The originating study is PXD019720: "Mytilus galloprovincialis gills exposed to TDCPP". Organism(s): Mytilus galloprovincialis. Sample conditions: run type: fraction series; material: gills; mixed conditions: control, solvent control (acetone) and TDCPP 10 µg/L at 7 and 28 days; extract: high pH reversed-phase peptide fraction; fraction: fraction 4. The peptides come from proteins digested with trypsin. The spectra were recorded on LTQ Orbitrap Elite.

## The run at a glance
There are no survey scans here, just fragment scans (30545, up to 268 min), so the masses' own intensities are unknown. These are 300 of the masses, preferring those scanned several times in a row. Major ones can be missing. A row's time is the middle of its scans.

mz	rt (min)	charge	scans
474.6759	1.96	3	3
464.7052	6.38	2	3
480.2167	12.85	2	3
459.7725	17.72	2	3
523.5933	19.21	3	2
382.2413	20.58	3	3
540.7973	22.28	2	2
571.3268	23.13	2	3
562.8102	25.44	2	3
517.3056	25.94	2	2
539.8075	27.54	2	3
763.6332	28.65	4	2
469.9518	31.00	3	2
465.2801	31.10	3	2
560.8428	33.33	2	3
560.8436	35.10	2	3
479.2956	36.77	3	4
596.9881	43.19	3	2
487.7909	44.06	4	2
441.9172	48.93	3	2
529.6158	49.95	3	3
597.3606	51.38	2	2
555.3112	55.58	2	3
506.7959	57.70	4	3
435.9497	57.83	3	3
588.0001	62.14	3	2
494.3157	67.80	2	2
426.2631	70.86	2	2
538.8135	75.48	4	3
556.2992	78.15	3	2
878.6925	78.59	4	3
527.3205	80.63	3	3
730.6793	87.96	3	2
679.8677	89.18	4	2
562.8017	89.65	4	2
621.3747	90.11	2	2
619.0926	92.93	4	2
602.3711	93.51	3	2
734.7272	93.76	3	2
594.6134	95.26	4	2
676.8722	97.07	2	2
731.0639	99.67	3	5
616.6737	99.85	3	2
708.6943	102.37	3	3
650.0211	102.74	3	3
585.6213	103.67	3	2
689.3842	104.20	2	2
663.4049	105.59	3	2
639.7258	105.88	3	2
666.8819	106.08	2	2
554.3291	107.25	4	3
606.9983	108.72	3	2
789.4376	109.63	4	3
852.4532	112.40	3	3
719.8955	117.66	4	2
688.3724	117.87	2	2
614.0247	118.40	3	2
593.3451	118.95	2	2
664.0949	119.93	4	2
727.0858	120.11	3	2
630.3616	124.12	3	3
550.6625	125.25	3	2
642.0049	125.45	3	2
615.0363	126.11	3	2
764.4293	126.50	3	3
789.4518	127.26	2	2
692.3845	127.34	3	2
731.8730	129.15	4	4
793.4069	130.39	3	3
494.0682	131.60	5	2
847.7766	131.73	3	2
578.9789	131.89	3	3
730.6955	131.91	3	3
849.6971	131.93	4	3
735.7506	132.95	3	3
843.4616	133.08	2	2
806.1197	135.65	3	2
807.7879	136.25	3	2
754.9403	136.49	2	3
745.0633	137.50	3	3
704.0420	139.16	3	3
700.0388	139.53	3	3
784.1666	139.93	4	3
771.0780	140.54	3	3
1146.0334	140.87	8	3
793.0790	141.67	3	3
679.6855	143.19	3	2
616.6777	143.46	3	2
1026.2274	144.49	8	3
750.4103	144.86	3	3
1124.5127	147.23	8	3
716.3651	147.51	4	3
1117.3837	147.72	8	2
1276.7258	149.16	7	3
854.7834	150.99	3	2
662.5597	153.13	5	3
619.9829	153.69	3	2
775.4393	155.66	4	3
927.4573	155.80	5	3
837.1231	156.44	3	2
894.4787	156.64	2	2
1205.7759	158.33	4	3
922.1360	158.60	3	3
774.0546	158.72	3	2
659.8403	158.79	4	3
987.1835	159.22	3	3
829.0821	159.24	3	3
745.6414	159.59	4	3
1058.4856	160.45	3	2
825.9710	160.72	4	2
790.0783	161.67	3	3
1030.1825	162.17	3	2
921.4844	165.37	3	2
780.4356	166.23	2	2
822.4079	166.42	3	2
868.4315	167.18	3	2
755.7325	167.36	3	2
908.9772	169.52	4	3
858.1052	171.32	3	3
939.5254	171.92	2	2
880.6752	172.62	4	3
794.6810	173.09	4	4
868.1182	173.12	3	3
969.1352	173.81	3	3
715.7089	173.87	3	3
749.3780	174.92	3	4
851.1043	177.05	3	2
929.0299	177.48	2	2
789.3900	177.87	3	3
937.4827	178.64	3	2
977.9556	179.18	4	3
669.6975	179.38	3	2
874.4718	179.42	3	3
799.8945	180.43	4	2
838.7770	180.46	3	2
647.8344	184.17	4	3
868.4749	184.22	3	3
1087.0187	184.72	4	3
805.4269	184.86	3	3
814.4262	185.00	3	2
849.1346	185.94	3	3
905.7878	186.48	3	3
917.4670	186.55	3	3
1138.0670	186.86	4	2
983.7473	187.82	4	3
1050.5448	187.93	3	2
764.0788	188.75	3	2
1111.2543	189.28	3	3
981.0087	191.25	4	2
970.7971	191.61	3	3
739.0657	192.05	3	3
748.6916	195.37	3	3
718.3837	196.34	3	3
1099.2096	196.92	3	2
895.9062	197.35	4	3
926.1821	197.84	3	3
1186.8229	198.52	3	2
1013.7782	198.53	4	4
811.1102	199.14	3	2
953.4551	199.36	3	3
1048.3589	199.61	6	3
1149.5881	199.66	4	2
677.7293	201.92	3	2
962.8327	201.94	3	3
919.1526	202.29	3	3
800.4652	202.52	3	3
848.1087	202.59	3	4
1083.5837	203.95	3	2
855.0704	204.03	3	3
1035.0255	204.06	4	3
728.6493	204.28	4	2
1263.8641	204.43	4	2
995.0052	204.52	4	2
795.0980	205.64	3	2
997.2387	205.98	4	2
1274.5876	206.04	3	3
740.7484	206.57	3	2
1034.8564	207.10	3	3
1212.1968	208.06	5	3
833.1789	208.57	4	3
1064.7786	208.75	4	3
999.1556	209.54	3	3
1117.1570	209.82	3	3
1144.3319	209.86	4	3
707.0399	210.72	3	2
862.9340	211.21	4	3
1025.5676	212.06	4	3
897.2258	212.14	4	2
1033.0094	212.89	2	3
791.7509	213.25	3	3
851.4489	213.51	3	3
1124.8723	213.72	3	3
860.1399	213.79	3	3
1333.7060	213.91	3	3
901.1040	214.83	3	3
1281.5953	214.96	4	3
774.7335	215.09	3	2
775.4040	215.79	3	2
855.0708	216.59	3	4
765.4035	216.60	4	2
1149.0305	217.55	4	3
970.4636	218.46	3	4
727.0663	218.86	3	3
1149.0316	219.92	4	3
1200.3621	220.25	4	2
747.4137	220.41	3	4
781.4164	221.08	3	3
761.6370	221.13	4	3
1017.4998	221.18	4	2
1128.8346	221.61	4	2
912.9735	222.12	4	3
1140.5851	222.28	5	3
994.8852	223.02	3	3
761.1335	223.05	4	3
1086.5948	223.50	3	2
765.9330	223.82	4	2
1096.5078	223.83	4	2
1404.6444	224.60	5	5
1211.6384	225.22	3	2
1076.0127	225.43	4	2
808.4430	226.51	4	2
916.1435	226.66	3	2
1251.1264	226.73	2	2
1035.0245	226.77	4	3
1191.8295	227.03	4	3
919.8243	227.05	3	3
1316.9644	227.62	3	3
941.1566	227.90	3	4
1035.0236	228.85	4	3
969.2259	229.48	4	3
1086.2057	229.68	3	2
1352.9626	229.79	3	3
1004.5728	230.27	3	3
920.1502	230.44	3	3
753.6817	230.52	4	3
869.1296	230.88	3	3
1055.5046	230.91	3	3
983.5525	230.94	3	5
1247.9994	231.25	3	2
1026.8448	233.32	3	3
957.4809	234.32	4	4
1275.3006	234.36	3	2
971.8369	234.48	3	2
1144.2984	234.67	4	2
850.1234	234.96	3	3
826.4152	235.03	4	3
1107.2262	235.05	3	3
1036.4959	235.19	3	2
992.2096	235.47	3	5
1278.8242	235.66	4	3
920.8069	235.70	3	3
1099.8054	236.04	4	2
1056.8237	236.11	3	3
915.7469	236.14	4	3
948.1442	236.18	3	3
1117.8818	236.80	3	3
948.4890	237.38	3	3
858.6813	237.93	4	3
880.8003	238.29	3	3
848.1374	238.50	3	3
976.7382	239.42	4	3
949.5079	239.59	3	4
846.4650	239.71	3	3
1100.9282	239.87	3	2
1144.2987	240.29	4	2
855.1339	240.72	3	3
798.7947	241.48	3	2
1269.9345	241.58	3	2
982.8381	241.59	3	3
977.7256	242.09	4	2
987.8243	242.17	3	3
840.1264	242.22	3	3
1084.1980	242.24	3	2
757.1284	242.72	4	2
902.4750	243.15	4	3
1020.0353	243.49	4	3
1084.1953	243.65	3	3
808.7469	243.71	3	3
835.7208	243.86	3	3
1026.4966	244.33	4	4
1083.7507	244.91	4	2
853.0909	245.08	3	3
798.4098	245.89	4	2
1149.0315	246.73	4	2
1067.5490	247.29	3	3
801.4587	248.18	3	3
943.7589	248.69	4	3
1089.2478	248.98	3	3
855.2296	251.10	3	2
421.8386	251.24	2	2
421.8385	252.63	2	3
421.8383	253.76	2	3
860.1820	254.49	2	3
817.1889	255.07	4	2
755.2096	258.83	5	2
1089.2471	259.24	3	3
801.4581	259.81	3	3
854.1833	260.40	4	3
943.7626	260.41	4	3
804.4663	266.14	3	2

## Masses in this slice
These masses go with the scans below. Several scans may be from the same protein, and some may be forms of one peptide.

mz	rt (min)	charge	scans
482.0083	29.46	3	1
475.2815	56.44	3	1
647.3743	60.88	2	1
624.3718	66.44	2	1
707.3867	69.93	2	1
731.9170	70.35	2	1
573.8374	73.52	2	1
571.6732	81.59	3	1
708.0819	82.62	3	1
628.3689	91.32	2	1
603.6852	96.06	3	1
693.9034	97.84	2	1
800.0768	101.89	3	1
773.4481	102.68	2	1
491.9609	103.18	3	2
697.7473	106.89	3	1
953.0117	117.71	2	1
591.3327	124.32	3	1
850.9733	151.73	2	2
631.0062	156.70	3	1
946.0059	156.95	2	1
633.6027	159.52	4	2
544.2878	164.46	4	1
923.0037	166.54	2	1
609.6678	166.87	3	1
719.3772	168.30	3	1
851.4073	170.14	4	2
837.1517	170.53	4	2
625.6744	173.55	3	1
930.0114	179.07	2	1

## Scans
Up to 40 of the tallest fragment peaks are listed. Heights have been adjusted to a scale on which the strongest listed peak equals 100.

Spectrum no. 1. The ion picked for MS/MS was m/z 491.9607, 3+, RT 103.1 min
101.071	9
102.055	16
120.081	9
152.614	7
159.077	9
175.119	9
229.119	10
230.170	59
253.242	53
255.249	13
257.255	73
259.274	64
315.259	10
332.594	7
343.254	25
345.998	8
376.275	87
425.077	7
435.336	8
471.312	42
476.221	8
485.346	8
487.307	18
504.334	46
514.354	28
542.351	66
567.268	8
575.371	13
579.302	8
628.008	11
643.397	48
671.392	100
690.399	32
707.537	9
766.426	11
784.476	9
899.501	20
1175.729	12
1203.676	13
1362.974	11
First choice: (tmt)-LQAEIDAQK(tmt)
Certainty: very high
Other possibilities: -
Protein: Ribosome-binding protein 1 (MGAL_10B058790, A0A8B6CZE9)
Peaks accounted for: 376.275 -> y1, 504.334 -> y2, 575.371 -> y3, 690.399 -> y4, 343.254 -> b1, 471.312 -> b2, 542.351 -> b3, 671.392 -> b4, 784.476 -> b5, 899.501 -> b6, 487.307 -> y2-NH3, 315.259 -> a1, 514.354 -> a3, 643.397 -> a4, 229.119 -> int(ID), 101.071 -> imm. Q, 102.055 -> imm. E, 230.170 -> tag ion

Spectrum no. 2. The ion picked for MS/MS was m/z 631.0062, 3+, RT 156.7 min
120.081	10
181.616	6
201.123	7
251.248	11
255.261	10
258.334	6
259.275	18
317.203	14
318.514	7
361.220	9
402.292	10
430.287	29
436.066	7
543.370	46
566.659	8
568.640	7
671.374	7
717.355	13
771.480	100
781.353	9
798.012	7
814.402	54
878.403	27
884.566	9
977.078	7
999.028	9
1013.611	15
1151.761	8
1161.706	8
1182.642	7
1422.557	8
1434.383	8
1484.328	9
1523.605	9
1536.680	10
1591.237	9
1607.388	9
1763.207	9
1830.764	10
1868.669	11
First choice: (tmt)-SILIDLEPGTM(ox)DSVR
Certainty: very high
Other possibilities: -
Protein: a variant or close relative of Tubulin beta chain (MGAL_10B065237, A0A8B6EYF6)
Peaks accounted for: 361.220 -> y3, 781.353 -> y7, 878.403 -> y8, 317.203 -> b1, 430.287 -> b2, 543.370 -> b3, 771.480 -> b5, 884.566 -> b6, 1013.611 -> b7, 717.355 -> y7-CH4SO, 814.402 -> y8-CH4SO, 402.292 -> a2

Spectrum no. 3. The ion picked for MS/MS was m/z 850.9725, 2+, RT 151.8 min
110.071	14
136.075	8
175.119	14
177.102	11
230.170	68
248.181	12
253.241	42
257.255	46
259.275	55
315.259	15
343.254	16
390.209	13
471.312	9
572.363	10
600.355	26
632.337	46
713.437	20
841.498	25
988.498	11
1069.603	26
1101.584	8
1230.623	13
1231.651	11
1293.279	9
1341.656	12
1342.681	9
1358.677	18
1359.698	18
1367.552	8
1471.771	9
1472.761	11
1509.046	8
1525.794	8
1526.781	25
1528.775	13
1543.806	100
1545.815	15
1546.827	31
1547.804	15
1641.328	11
First choice: (tmt)-LQELQIDLEQSR
Certainty: very high
Other possibilities: -
Protein: Ribosome-binding protein 1 (MGAL_10B058790, A0A8B6CZE9)
Peaks accounted for: 175.119 -> y1, 390.209 -> y3, 632.337 -> y5, 988.498 -> y8, 1101.584 -> y9, 1230.623 -> y10, 1358.677 -> y11, 343.254 -> b1, 471.312 -> b2, 600.355 -> b3, 713.437 -> b4, 841.498 -> b5, 1069.603 -> b7, 1341.656 -> y11-NH3, 315.259 -> a1, 572.363 -> a3, 230.170 -> tag ion

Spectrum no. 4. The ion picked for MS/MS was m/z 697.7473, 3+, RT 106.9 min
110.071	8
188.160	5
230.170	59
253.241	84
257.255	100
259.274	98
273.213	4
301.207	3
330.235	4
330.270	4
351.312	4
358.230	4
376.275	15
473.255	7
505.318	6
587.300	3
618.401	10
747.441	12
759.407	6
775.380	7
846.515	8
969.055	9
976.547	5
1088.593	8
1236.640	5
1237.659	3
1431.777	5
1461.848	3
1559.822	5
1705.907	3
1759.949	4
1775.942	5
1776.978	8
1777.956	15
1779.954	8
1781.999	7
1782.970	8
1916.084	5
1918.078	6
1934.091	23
First choice: (tmt)-QDNSTLK(tmt)VELEK(tmt)
Certainty: high
Other possibilities: -
Protein: Ribosome-binding protein 1 (MGAL_10B058790, A0A8B6CZE9)
Peaks accounted for: 376.275 -> y1, 505.318 -> y2, 618.401 -> y3, 747.441 -> y4, 846.515 -> y5, 358.230 -> b1, 473.255 -> b2, 587.300 -> b3, 775.380 -> b5, 330.235 -> a1, 230.170 -> tag ion

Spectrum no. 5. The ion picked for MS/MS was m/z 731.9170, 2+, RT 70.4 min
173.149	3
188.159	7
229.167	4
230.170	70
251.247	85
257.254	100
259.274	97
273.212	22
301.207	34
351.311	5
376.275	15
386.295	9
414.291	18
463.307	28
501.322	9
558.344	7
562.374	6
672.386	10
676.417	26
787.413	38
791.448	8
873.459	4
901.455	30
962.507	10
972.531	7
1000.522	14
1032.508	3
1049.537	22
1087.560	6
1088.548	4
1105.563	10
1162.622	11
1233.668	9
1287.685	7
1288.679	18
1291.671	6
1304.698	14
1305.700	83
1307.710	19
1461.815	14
First choice: (tmt)-ALSGNDNVSK(tmt)
Certainty: very high
Other possibilities: -
Protein: Ribosome-binding protein 1 (MGAL_10B058790, A0A8B6CZE9)
Peaks accounted for: 376.275 -> y1, 463.307 -> y2, 562.374 -> y3, 676.417 -> y4, 791.448 -> y5, 962.507 -> y7, 1049.537 -> y8, 1162.622 -> y9, 301.207 -> b1, 414.291 -> b2, 501.322 -> b3, 558.344 -> b4, 672.386 -> b5, 787.413 -> b6, 901.455 -> b7, 1000.522 -> b8, 1087.560 -> b9, 1032.508 -> y8-NH3, 273.212 -> a1, 386.295 -> a2, 873.459 -> a7, 972.531 -> a8, 230.170 -> tag ion

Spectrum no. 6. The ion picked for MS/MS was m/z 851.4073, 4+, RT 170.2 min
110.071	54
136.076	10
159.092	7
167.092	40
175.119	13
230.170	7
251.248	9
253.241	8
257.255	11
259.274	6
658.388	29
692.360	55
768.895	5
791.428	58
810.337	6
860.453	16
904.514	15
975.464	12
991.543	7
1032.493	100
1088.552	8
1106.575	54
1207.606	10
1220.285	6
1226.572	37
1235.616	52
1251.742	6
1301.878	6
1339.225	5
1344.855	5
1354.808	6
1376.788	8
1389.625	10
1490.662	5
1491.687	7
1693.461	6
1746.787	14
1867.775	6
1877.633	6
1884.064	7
First choice: (tmt)-FWEVISDEHGIDPTGTYH(cam)GDSDLQLER
Certainty: moderate
Other possibilities: -
Protein: Tubulin beta chain (MGAL_10B065237, A0A8B6EYF6), if the peptide is right
Peaks accounted for: 175.119 -> y1, 658.388 -> y5, 860.453 -> y7, 975.464 -> y8, 1032.493 -> y9, 1226.572 -> y10, 1389.625 -> y11, 692.360 -> b3, 791.428 -> b4, 904.514 -> b5, 991.543 -> b6, 1106.575 -> b7, 1235.616 -> b8, 1088.552 -> b7-H2O, 110.071 -> imm. H, 136.076 -> imm. Y, 159.092 -> imm. W, 230.170 -> tag ion

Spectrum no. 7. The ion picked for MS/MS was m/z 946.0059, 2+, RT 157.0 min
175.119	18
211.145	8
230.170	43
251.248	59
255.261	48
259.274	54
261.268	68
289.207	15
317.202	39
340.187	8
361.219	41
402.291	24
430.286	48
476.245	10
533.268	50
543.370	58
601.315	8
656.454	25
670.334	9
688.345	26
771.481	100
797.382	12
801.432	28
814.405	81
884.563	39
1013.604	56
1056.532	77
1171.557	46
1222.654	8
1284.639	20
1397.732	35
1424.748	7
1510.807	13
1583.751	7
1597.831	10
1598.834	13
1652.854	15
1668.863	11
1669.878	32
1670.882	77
Same neutral mass as scan 2, in a different charge state and at about the same time. The peaks in common include scan 2's b1, b2, b3, b5, b6, b7 and y3.
First choice: (tmt)-SILIDLEPGTM(ox)DSVR
Certainty: high
Other possibilities: -
Protein: a variant or close relative of Tubulin beta chain (MGAL_10B065237, A0A8B6EYF6)
Peaks accounted for: 175.119 -> y1, 361.219 -> y3, 476.245 -> y4, 317.202 -> b1, 430.286 -> b2, 543.370 -> b3, 656.454 -> b4, 771.481 -> b5, 884.563 -> b6, 1013.604 -> b7, 814.405 -> y8-CH4SO, 1056.532 -> y10-CH4SO, 1171.557 -> y11-CH4SO, 1284.639 -> y12-CH4SO, 1397.732 -> y13-CH4SO, 1510.807 -> y14-CH4SO, 289.207 -> a1, 402.291 -> a2, 340.187 -> int(LEP), 230.170 -> tag ion
Probably mixed in: (tmt)-GNEASLPLELC(cam)SNFDADEIK(tmt)R, 3+, precursor 946.16. Ions: 601.315 -> b4, 688.345 -> b5, 801.432 -> b6, 1222.654 -> y8

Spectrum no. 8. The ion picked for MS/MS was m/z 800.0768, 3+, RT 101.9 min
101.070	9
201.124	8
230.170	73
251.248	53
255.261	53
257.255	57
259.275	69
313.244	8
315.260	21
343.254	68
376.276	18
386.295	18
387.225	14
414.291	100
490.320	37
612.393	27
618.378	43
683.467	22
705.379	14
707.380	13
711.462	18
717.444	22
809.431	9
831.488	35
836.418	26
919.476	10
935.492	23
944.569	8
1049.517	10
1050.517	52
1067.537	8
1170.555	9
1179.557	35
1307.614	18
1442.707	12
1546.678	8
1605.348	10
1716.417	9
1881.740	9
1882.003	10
First choice: MSMK(tmt)EVDEQM(ox)LNVQNK(tmt)
Certainty: very high
Other possibilities: -
Protein: Tubulin beta chain (MGAL_10B065237, A0A8B6EYF6)
Peaks accounted for: 376.276 -> y1, 490.320 -> y2, 618.378 -> y3, 717.444 -> y4, 831.488 -> y5, 944.569 -> y6, 707.380 -> b4, 836.418 -> b5, 935.492 -> b6, 1050.517 -> b7, 1179.557 -> b8, 1307.614 -> b9, 705.379 -> int(SMK(tmt)E), 101.070 -> imm. Q, 230.170 -> tag ion

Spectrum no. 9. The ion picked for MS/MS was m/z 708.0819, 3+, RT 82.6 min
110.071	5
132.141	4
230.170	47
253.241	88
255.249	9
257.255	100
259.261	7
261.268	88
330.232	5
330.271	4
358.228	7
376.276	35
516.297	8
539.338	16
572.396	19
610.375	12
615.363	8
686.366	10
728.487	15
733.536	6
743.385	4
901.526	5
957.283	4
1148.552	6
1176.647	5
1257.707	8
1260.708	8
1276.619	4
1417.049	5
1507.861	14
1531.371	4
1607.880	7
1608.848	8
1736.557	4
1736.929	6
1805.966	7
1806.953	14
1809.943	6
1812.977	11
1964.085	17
First choice: (tmt)-QSAVSSETEQLK(tmt)K(tmt)
Certainty: high
Other possibilities: -
Protein: Ribosome-binding protein 1 (MGAL_10B058790, A0A8B6CZE9)
Peaks accounted for: 376.276 -> y1, 733.536 -> y2, 1507.861 -> y9, 358.228 -> b1, 516.297 -> b3, 615.363 -> b4, 1148.552 -> b9, 1276.619 -> b10, 330.232 -> a1, 230.170 -> tag ion

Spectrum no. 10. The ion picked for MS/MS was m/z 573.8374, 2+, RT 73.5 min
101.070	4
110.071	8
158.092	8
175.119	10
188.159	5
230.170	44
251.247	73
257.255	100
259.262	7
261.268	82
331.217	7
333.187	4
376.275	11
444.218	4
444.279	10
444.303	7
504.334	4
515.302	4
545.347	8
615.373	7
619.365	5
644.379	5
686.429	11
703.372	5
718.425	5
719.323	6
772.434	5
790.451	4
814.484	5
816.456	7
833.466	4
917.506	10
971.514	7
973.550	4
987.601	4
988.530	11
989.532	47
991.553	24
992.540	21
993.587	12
First choice: (tmt)-TLEIQSAR
Certainty: high
Other possibilities: -
Protein: Uncharacterized protein (MGAL_10B014108, A0A8B6GID5)
Peaks accounted for: 175.119 -> y1, 333.187 -> y3, 703.372 -> y6, 816.456 -> y7, 331.217 -> b1, 444.303 -> b2, 686.429 -> b4, 814.484 -> b5, 158.092 -> y1-NH3, 444.218 -> y4-NH3, 545.347 -> a3, 101.070 -> imm. Q, 230.170 -> tag ion

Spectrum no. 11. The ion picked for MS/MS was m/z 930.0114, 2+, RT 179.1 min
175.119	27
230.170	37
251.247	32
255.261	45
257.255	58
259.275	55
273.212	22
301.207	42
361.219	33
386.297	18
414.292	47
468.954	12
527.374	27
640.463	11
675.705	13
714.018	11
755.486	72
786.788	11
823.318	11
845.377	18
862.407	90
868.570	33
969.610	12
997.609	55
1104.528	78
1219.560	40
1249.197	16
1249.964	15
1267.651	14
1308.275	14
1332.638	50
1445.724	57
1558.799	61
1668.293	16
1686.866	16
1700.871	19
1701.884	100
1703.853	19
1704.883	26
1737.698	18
First choice: (tmt)-AILLDLEPGTMDSVR
Certainty: very high
Other possibilities: -
Protein: a variant or close relative of Tubulin beta chain (MGAL_10B065237, A0A8B6EYF6)
Peaks accounted for: 175.119 -> y1, 361.219 -> y3, 862.407 -> y8, 1104.528 -> y10, 1219.560 -> y11, 1332.638 -> y12, 1445.724 -> y13, 1558.799 -> y14, 301.207 -> b1, 414.292 -> b2, 527.374 -> b3, 640.463 -> b4, 755.486 -> b5, 868.570 -> b6, 997.609 -> b7, 845.377 -> y8-NH3, 273.212 -> a1, 386.297 -> a2, 969.610 -> a7, 230.170 -> tag ion

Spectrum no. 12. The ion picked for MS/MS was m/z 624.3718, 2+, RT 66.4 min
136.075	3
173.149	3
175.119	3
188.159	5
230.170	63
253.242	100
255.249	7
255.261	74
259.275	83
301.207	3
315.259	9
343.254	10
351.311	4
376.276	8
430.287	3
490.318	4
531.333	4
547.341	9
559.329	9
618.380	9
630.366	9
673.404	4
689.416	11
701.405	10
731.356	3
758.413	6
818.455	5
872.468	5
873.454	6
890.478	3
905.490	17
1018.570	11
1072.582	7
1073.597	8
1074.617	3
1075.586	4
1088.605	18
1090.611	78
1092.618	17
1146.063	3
First choice: (tmt)-LSEAAGNK(tmt)
Certainty: very high
Other possibilities: -
Protein: Mitochondria-eating protein C-terminal domain-containing protein (MGAL_10B055530, A0A8B6GRF4)
Peaks accounted for: 376.276 -> y1, 490.318 -> y2, 547.341 -> y3, 618.380 -> y4, 689.416 -> y5, 818.455 -> y6, 905.490 -> y7, 343.254 -> b1, 430.287 -> b2, 559.329 -> b3, 630.366 -> b4, 701.405 -> b5, 872.468 -> b7, 315.259 -> a1, 531.333 -> a3, 673.404 -> a5, 230.170 -> tag ion

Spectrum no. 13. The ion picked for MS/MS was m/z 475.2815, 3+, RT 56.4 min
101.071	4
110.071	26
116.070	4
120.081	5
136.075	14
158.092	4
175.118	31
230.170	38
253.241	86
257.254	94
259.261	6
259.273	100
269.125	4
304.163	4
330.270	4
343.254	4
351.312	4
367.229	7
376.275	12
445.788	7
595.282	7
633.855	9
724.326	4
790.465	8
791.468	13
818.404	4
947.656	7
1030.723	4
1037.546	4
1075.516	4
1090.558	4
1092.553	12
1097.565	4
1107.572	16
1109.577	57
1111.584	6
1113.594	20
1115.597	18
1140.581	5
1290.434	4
First choice: (tmt)-LK(tmt)EQYER
Certainty: high
Other possibilities: -
Protein: Ribosome-binding protein 1 (MGAL_10B058790, A0A8B6CZE9)
Peaks accounted for: 175.118 -> y1, 304.163 -> y2, 595.282 -> y4, 724.326 -> y5, 343.254 -> b1, 158.092 -> y1-NH3, 101.071 -> imm. Q, 136.075 -> imm. Y, 230.170 -> tag ion

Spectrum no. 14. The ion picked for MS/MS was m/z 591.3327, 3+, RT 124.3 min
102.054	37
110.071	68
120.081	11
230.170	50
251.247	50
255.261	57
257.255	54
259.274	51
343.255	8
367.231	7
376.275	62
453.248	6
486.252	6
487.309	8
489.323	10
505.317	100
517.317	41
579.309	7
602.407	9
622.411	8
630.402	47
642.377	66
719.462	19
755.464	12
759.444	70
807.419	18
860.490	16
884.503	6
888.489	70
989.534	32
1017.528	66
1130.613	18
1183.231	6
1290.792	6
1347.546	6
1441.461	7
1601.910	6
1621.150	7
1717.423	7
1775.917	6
First choice: (tmt)-ISSLEEELHEK(tmt)
Certainty: very high
Other possibilities: -
Protein: Ribosome-binding protein 1 (MGAL_10B058790, A0A8B6CZE9)
Peaks accounted for: 376.275 -> y1, 505.317 -> y2, 642.377 -> y3, 755.464 -> y4, 884.503 -> y5, 343.255 -> b1, 517.317 -> b3, 630.402 -> b4, 759.444 -> b5, 888.489 -> b6, 1017.528 -> b7, 1130.613 -> b8, 487.309 -> y2-H2O, 489.323 -> a3, 602.407 -> a4, 860.490 -> a6, 989.534 -> a7, 102.054 -> imm. E, 110.071 -> imm. H, 230.170 -> tag ion

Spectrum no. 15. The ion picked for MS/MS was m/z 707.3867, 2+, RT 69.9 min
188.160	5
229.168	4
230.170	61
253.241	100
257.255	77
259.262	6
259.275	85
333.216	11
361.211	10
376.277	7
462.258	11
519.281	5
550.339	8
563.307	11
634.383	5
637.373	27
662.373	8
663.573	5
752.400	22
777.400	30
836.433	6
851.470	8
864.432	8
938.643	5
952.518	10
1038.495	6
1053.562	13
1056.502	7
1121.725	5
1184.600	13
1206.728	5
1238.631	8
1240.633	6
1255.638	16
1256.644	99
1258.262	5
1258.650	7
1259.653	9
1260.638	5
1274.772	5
First choice: (tmt)-MTTVDSSSK(tmt)
Certainty: very high
Other possibilities: -
Protein: Uncharacterized protein (MGAL_10B081996, A0A8B6C387)
Peaks accounted for: 376.277 -> y1, 550.339 -> y3, 637.373 -> y4, 752.400 -> y5, 851.470 -> y6, 952.518 -> y7, 1053.562 -> y8, 361.211 -> b1, 462.258 -> b2, 563.307 -> b3, 662.373 -> b4, 777.400 -> b5, 864.432 -> b6, 1038.495 -> b8, 333.216 -> a1, 634.383 -> a4, 836.433 -> a6, 230.170 -> tag ion

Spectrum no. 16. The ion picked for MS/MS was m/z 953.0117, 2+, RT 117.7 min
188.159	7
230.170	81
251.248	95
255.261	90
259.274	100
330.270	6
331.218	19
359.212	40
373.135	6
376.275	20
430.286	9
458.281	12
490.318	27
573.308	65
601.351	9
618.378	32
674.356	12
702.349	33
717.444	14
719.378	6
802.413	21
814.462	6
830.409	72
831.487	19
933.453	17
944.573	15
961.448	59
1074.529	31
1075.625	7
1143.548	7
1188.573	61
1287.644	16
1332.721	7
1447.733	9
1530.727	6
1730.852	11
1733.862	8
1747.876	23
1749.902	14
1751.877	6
Against scan 8, the neutral mass is about 493.20 Da lighter. The peaks in common include that scan's y1, y2, y3, y4, y5 and y6.
First choice: (tmt)-EVDEQMLNVQNK(tmt)
Certainty: very high
Other possibilities: -
Protein: Tubulin beta chain (MGAL_10B065237, A0A8B6EYF6)
Peaks accounted for: 376.275 -> y1, 490.318 -> y2, 618.378 -> y3, 717.444 -> y4, 831.487 -> y5, 944.573 -> y6, 1332.721 -> y9, 1447.733 -> y10, 359.212 -> b1, 458.281 -> b2, 573.308 -> b3, 702.349 -> b4, 830.409 -> b5, 961.448 -> b6, 1074.529 -> b7, 1188.573 -> b8, 1287.644 -> b9, 601.351 -> y3-NH3, 814.462 -> y5-NH3, 331.218 -> a1, 430.286 -> a2, 674.356 -> a4, 802.413 -> a5, 933.453 -> a6, 373.135 -> int(DEQ), 230.170 -> tag ion

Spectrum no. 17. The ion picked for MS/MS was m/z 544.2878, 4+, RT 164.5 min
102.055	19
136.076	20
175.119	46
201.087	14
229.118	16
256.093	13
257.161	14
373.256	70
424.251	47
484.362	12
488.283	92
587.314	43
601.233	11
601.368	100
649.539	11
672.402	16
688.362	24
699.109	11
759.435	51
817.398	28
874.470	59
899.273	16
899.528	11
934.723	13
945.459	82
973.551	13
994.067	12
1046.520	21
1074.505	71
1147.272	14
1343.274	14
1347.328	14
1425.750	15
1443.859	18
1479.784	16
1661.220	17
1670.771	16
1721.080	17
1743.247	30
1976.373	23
First choice: (tmt)-GHYTEGAELIDSALDVVR
Certainty: very high
Other possibilities: -
Protein: a variant or close relative of Tubulin beta chain (MGAL_10B065237, A0A8B6EYF6)
Peaks accounted for: 175.119 -> y1, 373.256 -> y3, 488.283 -> y4, 601.368 -> y5, 672.402 -> y6, 759.435 -> y7, 874.470 -> y8, 424.251 -> b2, 587.314 -> b3, 688.362 -> b4, 817.398 -> b5, 945.459 -> b7, 1074.505 -> b8, 257.161 -> y2-NH3, 201.087 -> int(AE), 229.118 -> int(ID), 102.055 -> imm. E, 136.076 -> imm. Y

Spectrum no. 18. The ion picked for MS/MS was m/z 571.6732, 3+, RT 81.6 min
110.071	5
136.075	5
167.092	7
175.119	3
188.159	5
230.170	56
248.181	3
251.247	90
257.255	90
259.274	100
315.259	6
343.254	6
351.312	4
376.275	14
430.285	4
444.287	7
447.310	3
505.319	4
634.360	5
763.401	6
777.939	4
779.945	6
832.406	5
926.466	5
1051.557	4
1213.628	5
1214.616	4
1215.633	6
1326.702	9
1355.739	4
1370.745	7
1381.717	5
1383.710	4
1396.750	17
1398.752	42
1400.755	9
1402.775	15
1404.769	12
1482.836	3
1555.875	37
First choice: (tmt)-LSK(tmt)YEEEK(tmt)
Certainty: high
Other possibilities: -
Protein: Ribosome-binding protein 1 (MGAL_10B058790, A0A8B6CZE9)
Peaks accounted for: 376.275 -> y1, 505.319 -> y2, 634.360 -> y3, 763.401 -> y4, 926.466 -> y5, 1370.745 -> y7, 343.254 -> b1, 430.285 -> b2, 315.259 -> a1, 136.075 -> imm. Y, 230.170 -> tag ion

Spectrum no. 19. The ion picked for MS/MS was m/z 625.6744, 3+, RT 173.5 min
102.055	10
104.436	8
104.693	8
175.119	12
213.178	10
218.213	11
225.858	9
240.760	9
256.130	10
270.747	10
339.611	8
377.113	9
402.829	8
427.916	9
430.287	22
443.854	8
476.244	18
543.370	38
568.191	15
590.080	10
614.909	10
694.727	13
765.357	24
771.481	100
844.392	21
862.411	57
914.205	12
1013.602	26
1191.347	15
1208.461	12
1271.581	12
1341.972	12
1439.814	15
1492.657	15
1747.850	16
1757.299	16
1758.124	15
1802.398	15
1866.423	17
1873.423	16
Relative to scan 2, the neutral mass is about 16.00 Da lighter. Recurring here: scan 2's b2, b3, b5 and b7. Moved by the same mass: that scan's y7 to 765.357, y8 to 862.411.
First choice: (tmt)-SILIDLEPGTMDSVR
Certainty: very high
Other possibilities: -
Protein: a variant or close relative of Tubulin beta chain (MGAL_10B065237, A0A8B6EYF6)
Peaks accounted for: 175.119 -> y1, 476.244 -> y4, 765.357 -> y7, 862.411 -> y8, 430.287 -> b2, 543.370 -> b3, 771.481 -> b5, 1013.602 -> b7, 844.392 -> y8-H2O, 256.130 -> int(PGT), 102.055 -> imm. E

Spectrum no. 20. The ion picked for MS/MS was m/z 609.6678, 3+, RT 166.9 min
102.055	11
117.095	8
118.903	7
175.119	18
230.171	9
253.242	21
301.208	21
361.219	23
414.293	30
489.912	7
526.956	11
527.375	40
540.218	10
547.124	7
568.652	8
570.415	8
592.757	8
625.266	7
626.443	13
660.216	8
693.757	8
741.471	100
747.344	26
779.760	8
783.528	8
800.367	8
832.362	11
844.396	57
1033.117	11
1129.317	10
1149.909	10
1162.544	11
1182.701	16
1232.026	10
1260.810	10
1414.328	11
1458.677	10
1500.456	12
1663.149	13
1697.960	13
First choice: (tmt)-AILVDLEPGT(-h2o)MDSVR
Certainty: moderate
Other possibilities: (tmt)-AILVDLEPGTMD(-h2o)SVR [very low]
Protein: a variant or close relative of Tubulin beta chain (MGAL_10B065237, A0A8B6EYF6)
Fragments explained for the leading candidate: 175.119 -> y1, 361.219 -> y3, 747.344 -> y7, 844.396 -> y8, 301.208 -> b1, 414.293 -> b2, 527.375 -> b3, 626.443 -> b4, 741.471 -> b5, 102.055 -> imm. E, 230.171 -> tag ion

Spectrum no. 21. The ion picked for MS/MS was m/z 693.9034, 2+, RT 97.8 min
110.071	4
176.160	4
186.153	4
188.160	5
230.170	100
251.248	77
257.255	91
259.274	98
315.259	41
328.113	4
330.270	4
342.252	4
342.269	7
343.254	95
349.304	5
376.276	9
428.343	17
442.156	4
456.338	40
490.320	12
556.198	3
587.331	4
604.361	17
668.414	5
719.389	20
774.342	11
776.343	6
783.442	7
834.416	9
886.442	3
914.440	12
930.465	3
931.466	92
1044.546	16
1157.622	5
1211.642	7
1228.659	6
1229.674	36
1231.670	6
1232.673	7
First choice: (tmt)-LIPDDNNK(tmt)
Certainty: very high
Other possibilities: -
Protein: protein kinase C (MGAL_10B018178, A0A8B6EHI5)
Peaks accounted for: 376.276 -> y1, 490.320 -> y2, 604.361 -> y3, 719.389 -> y4, 834.416 -> y5, 931.466 -> y6, 1044.546 -> y7, 343.254 -> b1, 456.338 -> b2, 668.414 -> b4, 783.442 -> b5, 587.331 -> y3-NH3, 914.440 -> y6-NH3, 315.259 -> a1, 428.343 -> a2, 328.113 -> int(PDD), 442.156 -> int(PDDN), 556.198 -> int(PDDNN), 230.170 -> tag ion

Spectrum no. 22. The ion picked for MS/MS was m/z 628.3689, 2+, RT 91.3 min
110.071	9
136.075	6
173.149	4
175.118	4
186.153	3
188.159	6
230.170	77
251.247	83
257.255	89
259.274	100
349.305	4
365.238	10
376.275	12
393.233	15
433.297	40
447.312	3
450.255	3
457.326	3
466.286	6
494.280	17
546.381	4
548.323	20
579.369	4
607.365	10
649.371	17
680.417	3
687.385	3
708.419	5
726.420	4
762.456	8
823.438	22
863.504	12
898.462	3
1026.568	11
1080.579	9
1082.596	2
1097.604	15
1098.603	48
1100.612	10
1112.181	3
First choice: (tmt)-YTLTN(deam)GK(tmt)
Certainty: low
Other possibilities: (tmt)-YTITN(deam)GK(tmt) [low]
Protein: Contactin 1 (MGAL_10B010122, A0A8B6E9I2)
Fragments explained for the leading candidate: 376.275 -> y1, 433.297 -> y2, 548.323 -> y3, 649.371 -> y4, 762.456 -> y5, 863.504 -> y6, 393.233 -> b1, 494.280 -> b2, 607.365 -> b3, 708.419 -> b4, 823.438 -> b5, 365.238 -> a1, 466.286 -> a2, 579.369 -> a3, 680.417 -> a4, 136.075 -> imm. Y, 230.170 -> tag ion

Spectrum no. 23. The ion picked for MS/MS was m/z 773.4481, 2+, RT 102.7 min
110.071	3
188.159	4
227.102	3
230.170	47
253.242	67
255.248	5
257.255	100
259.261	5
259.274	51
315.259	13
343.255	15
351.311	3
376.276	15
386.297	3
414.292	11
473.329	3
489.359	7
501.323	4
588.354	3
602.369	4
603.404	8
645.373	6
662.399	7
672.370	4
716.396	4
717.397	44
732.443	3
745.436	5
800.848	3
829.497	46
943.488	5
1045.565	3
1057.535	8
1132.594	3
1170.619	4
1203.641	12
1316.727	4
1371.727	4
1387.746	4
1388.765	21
First choice: (tmt)-LASTDPENIK(tmt)
Certainty: very high
Other possibilities: -
Protein: Uncharacterized protein (MGAL_10B081996, A0A8B6C387)
Peaks accounted for: 376.276 -> y1, 489.359 -> y2, 603.404 -> y3, 732.443 -> y4, 829.497 -> y5, 1045.565 -> y7, 1132.594 -> y8, 1203.641 -> y9, 343.255 -> b1, 414.292 -> b2, 501.323 -> b3, 602.369 -> b4, 717.397 -> b5, 943.488 -> b7, 1057.535 -> b8, 1170.619 -> b9, 315.259 -> a1, 386.297 -> a2, 473.329 -> a3, 230.170 -> tag ion

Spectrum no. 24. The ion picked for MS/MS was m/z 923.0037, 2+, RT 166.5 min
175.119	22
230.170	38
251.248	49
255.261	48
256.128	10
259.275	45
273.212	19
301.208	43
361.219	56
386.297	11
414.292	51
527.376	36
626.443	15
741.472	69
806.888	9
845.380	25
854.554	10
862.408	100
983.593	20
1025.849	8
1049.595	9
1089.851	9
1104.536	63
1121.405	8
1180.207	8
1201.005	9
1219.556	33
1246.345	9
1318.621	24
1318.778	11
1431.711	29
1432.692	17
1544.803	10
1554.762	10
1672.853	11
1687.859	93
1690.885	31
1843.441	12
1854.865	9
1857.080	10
First choice: (tmt)-AILVDLEPGTMDSVR
Certainty: very high
Other possibilities: -
Protein: a variant or close relative of Tubulin beta chain (MGAL_10B065237, A0A8B6EYF6)
Peaks accounted for: 175.119 -> y1, 361.219 -> y3, 862.408 -> y8, 1104.536 -> y10, 1219.556 -> y11, 1318.621 -> y12, 1431.711 -> y13, 1544.803 -> y14, 301.208 -> b1, 414.292 -> b2, 527.376 -> b3, 626.443 -> b4, 741.472 -> b5, 854.554 -> b6, 983.593 -> b7, 845.380 -> y8-NH3, 273.212 -> a1, 386.297 -> a2, 256.128 -> int(PGT), 230.170 -> tag ion

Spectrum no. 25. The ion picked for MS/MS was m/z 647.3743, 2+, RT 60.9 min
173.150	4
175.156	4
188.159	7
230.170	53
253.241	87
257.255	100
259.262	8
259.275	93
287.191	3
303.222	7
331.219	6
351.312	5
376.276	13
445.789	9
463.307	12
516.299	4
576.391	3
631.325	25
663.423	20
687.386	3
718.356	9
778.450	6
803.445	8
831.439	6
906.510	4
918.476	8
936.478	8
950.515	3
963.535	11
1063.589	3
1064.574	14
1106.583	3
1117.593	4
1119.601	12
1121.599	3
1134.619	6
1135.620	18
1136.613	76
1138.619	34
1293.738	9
First choice: (tmt)-TGQDSLSK(tmt)
Certainty: very high
Other possibilities: -
Protein: Ribosome-binding protein 1 (MGAL_10B058790, A0A8B6CZE9)
Peaks accounted for: 376.276 -> y1, 463.307 -> y2, 576.391 -> y3, 663.423 -> y4, 778.450 -> y5, 906.510 -> y6, 963.535 -> y7, 331.219 -> b1, 516.299 -> b3, 631.325 -> b4, 718.356 -> b5, 831.439 -> b6, 918.476 -> b7, 303.222 -> a1, 803.445 -> a6, 1293.738 -> parent, 230.170 -> tag ion

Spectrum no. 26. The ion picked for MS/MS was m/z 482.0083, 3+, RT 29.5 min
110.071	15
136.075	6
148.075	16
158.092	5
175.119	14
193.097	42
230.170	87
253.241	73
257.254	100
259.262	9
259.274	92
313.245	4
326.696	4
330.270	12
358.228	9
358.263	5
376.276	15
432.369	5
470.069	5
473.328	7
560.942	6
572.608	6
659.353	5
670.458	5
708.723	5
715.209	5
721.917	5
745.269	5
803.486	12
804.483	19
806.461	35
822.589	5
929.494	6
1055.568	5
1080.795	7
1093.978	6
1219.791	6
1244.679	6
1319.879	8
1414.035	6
First choice: no reliable match

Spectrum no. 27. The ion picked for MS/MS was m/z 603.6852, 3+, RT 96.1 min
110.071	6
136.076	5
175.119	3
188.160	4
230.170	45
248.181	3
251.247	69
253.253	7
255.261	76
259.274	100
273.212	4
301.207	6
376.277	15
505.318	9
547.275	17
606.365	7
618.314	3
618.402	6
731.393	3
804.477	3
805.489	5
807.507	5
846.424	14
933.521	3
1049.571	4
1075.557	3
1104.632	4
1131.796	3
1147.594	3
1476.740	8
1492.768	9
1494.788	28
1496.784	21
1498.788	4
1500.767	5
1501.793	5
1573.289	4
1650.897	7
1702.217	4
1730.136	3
First choice: (tmt)-AMDALDK(tmt)TEK(tmt)
Certainty: high
Other possibilities: -
Protein: Ribosome-binding protein 1 (MGAL_10B058790, A0A8B6CZE9)
Peaks accounted for: 376.277 -> y1, 505.318 -> y2, 606.365 -> y3, 301.207 -> b1, 547.275 -> b3, 618.314 -> b4, 731.393 -> b5, 846.424 -> b6, 273.212 -> a1, 230.170 -> tag ion

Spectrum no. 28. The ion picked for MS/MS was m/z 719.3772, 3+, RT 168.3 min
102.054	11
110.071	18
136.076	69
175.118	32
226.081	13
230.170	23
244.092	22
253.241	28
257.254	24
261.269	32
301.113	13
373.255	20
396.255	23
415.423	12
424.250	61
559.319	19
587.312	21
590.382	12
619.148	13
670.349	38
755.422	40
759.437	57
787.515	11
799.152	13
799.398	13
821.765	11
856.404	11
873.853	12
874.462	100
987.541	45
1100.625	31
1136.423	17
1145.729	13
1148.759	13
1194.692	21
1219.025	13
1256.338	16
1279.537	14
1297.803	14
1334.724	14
Compared with scan 17, the neutral mass is about 18.01 Da lighter. The peaks in common include that scan's b2, b3, y1, y3, y7 and y8. Moved by the same mass: that scan's b4 to 670.349, b5 to 799.398.
First choice: (tmt)-GHYT(-h2o)EGAELIDSALDVVR
Certainty: moderate
Other possibilities: (tmt)-GHYTE(-h2o)GAELIDSALDVVR [very low]
Protein: a variant or close relative of Tubulin beta chain (MGAL_10B065237, A0A8B6EYF6)
Fragments explained for the leading candidate: 175.118 -> y1, 373.255 -> y3, 759.437 -> y7, 874.462 -> y8, 987.541 -> y9, 1100.625 -> y10, 424.250 -> b2, 587.312 -> b3, 670.349 -> b4, 799.398 -> b5, 856.404 -> b6, 396.255 -> a2, 559.319 -> a3, 102.054 -> imm. E, 110.071 -> imm. H, 136.076 -> imm. Y, 230.170 -> tag ion

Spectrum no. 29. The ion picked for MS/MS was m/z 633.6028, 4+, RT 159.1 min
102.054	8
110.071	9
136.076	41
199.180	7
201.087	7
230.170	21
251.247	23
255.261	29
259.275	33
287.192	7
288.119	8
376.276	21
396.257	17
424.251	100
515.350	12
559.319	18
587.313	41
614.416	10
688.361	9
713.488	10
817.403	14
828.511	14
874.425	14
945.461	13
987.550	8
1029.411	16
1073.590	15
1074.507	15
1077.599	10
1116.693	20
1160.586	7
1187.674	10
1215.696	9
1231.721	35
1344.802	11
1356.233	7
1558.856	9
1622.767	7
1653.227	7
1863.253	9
Relative to scan 17, the neutral mass is about 357.26 Da heavier. The peaks in common include that scan's b2, b3, b4, b5, b7 and b8. Moved by the same mass: that scan's y7 to 1116.693 (y8 here), y8 to 1231.721 (y9 here).
First choice: (tmt)-GHYTEGAELIDSALDVVRK(tmt)
Certainty: very high
Other possibilities: -
Protein: a variant or close relative of Tubulin beta chain (MGAL_10B065237, A0A8B6EYF6)
Peaks accounted for: 376.276 -> y1, 1116.693 -> y8, 1231.721 -> y9, 1344.802 -> y10, 287.192 -> b1, 424.251 -> b2, 587.313 -> b3, 688.361 -> b4, 817.403 -> b5, 874.425 -> b6, 945.461 -> b7, 1074.507 -> b8, 515.350 -> y2-NH3, 614.416 -> y3-NH3, 713.488 -> y4-NH3, 828.511 -> y5-NH3, 396.257 -> a2, 559.319 -> a3, 201.087 -> int(AE), 288.119 -> int(TEG), 102.054 -> imm. E, 110.071 -> imm. H, 136.076 -> imm. Y, 230.170 -> tag ion

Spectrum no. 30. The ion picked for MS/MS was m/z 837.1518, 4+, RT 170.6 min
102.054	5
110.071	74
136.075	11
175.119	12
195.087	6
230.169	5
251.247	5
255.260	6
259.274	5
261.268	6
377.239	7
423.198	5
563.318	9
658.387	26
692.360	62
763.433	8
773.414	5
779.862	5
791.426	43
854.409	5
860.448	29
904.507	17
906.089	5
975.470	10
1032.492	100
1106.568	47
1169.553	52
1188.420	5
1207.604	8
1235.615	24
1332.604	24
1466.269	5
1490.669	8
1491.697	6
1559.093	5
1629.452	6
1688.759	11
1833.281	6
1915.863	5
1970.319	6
First choice: (tmt)-FWEVISDEHGIDPTGTYHGDSDLQLER
Certainty: very high
Other possibilities: -
Protein: Tubulin beta chain (MGAL_10B065237, A0A8B6EYF6)
Peaks accounted for: 175.119 -> y1, 658.387 -> y5, 773.414 -> y6, 860.448 -> y7, 975.470 -> y8, 1032.492 -> y9, 1169.553 -> y10, 1332.604 -> y11, 1490.669 -> y13, 377.239 -> b1, 563.318 -> b2, 692.360 -> b3, 791.426 -> b4, 904.507 -> b5, 1106.568 -> b7, 1235.615 -> b8, 763.433 -> a4, 195.087 -> int(HG), 423.198 -> int(HGID), 102.054 -> imm. E, 110.071 -> imm. H, 136.075 -> imm. Y, 230.169 -> tag ion

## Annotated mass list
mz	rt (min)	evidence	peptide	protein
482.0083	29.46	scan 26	unlabelled	-
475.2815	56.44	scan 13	(tmt)-LK(tmt)EQYER	Ribosome-binding protein 1 (A0A8B6CZE9)
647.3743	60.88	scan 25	(tmt)-TGQDSLSK(tmt)	Ribosome-binding protein 1 (A0A8B6CZE9)
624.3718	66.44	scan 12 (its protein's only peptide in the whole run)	(tmt)-LSEAAGNK(tmt)	Mitochondria-eating protein C-terminal domain-containing protein (A0A8B6GRF4) (rests on one peptide)
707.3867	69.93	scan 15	(tmt)-MTTVDSSSK(tmt)	Uncharacterized protein (A0A8B6C387)
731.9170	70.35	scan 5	(tmt)-ALSGNDNVSK(tmt)	Ribosome-binding protein 1 (A0A8B6CZE9)
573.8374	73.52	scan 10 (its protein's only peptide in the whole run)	(tmt)-TLEIQSAR	Uncharacterized protein (A0A8B6GID5) (rests on one peptide)
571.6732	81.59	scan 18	(tmt)-LSK(tmt)YEEEK(tmt)	Ribosome-binding protein 1 (A0A8B6CZE9)
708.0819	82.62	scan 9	(tmt)-QSAVSSETEQLK(tmt)K(tmt)	Ribosome-binding protein 1 (A0A8B6CZE9)
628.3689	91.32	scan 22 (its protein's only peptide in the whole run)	(tmt)-YTLTN(deam)GK(tmt) (I or L uncertain)	Contactin 1 (A0A8B6E9I2) (rests on one peptide)
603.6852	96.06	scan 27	(tmt)-AMDALDK(tmt)TEK(tmt)	Ribosome-binding protein 1 (A0A8B6CZE9)
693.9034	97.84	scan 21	(tmt)-LIPDDNNK(tmt)	protein kinase C (A0A8B6EHI5)
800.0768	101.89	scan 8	MSMK(tmt)EVDEQM(ox)LNVQNK(tmt)	Tubulin beta chain (A0A8B6EYF6)
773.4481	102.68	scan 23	(tmt)-LASTDPENIK(tmt)	Uncharacterized protein (A0A8B6C387)
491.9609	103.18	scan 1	(tmt)-LQAEIDAQK(tmt)	Ribosome-binding protein 1 (A0A8B6CZE9)
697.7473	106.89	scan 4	(tmt)-QDNSTLK(tmt)VELEK(tmt)	Ribosome-binding protein 1 (A0A8B6CZE9)
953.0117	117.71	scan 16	(tmt)-EVDEQMLNVQNK(tmt)	Tubulin beta chain (A0A8B6EYF6)
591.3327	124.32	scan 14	(tmt)-ISSLEEELHEK(tmt)	Ribosome-binding protein 1 (A0A8B6CZE9)
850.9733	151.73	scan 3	(tmt)-LQELQIDLEQSR	Ribosome-binding protein 1 (A0A8B6CZE9)
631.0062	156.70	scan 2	(tmt)-SILIDLEPGTM(ox)DSVR	a variant or close relative of Tubulin beta chain (A0A8B6EYF6)
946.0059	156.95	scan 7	(tmt)-SILIDLEPGTM(ox)DSVR	a variant or close relative of Tubulin beta chain (A0A8B6EYF6)
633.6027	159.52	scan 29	(tmt)-GHYTEGAELIDSALDVVRK(tmt)	a variant or close relative of Tubulin beta chain (A0A8B6EYF6)
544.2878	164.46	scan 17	(tmt)-GHYTEGAELIDSALDVVR	a variant or close relative of Tubulin beta chain (A0A8B6EYF6)
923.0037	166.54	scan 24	(tmt)-AILVDLEPGTMDSVR	a variant or close relative of Tubulin beta chain (A0A8B6EYF6)
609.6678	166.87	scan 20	(tmt)-AILVDLEPGT(-h2o)MDSVR (site uncertain)	a variant or close relative of Tubulin beta chain (A0A8B6EYF6)
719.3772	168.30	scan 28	(tmt)-GHYT(-h2o)EGAELIDSALDVVR (site uncertain)	a variant or close relative of Tubulin beta chain (A0A8B6EYF6)
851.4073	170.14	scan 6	(tmt)-FWEVISDEHGIDPTGTYH(cam)GDSDLQLER (uncertain)	Tubulin beta chain (A0A8B6EYF6), if the peptide is right
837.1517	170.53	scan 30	(tmt)-FWEVISDEHGIDPTGTYHGDSDLQLER	Tubulin beta chain (A0A8B6EYF6)
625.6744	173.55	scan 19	(tmt)-SILIDLEPGTMDSVR	a variant or close relative of Tubulin beta chain (A0A8B6EYF6)
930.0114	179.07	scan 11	(tmt)-AILLDLEPGTMDSVR	a variant or close relative of Tubulin beta chain (A0A8B6EYF6)

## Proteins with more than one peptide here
- Scans 1, 3, 4, 5, 9, 13, 14, 18, 25 and 27: 10 peptides of Ribosome-binding protein 1 (MGAL_10B058790, A0A8B6CZE9). These scans cover residues 87-93, 139-146, 205-214, 392-413, 426-435, 558-581, 620-630 and 667-674 of its 745 residues.
- Scans 2, 7, 8, 11, 16, 17, 19, 20, 24, 28, 29 and 30: 8 peptides of Tubulin beta chain (MGAL_10B065237, A0A8B6EYF6) or of its close relatives. Scan 6 may belong here too.
- Scans 15 and 23: 2 peptides of Uncharacterized protein (MGAL_10B081996, A0A8B6C387). These scans cover residues 620-629 and 688-696 of its 900 residues.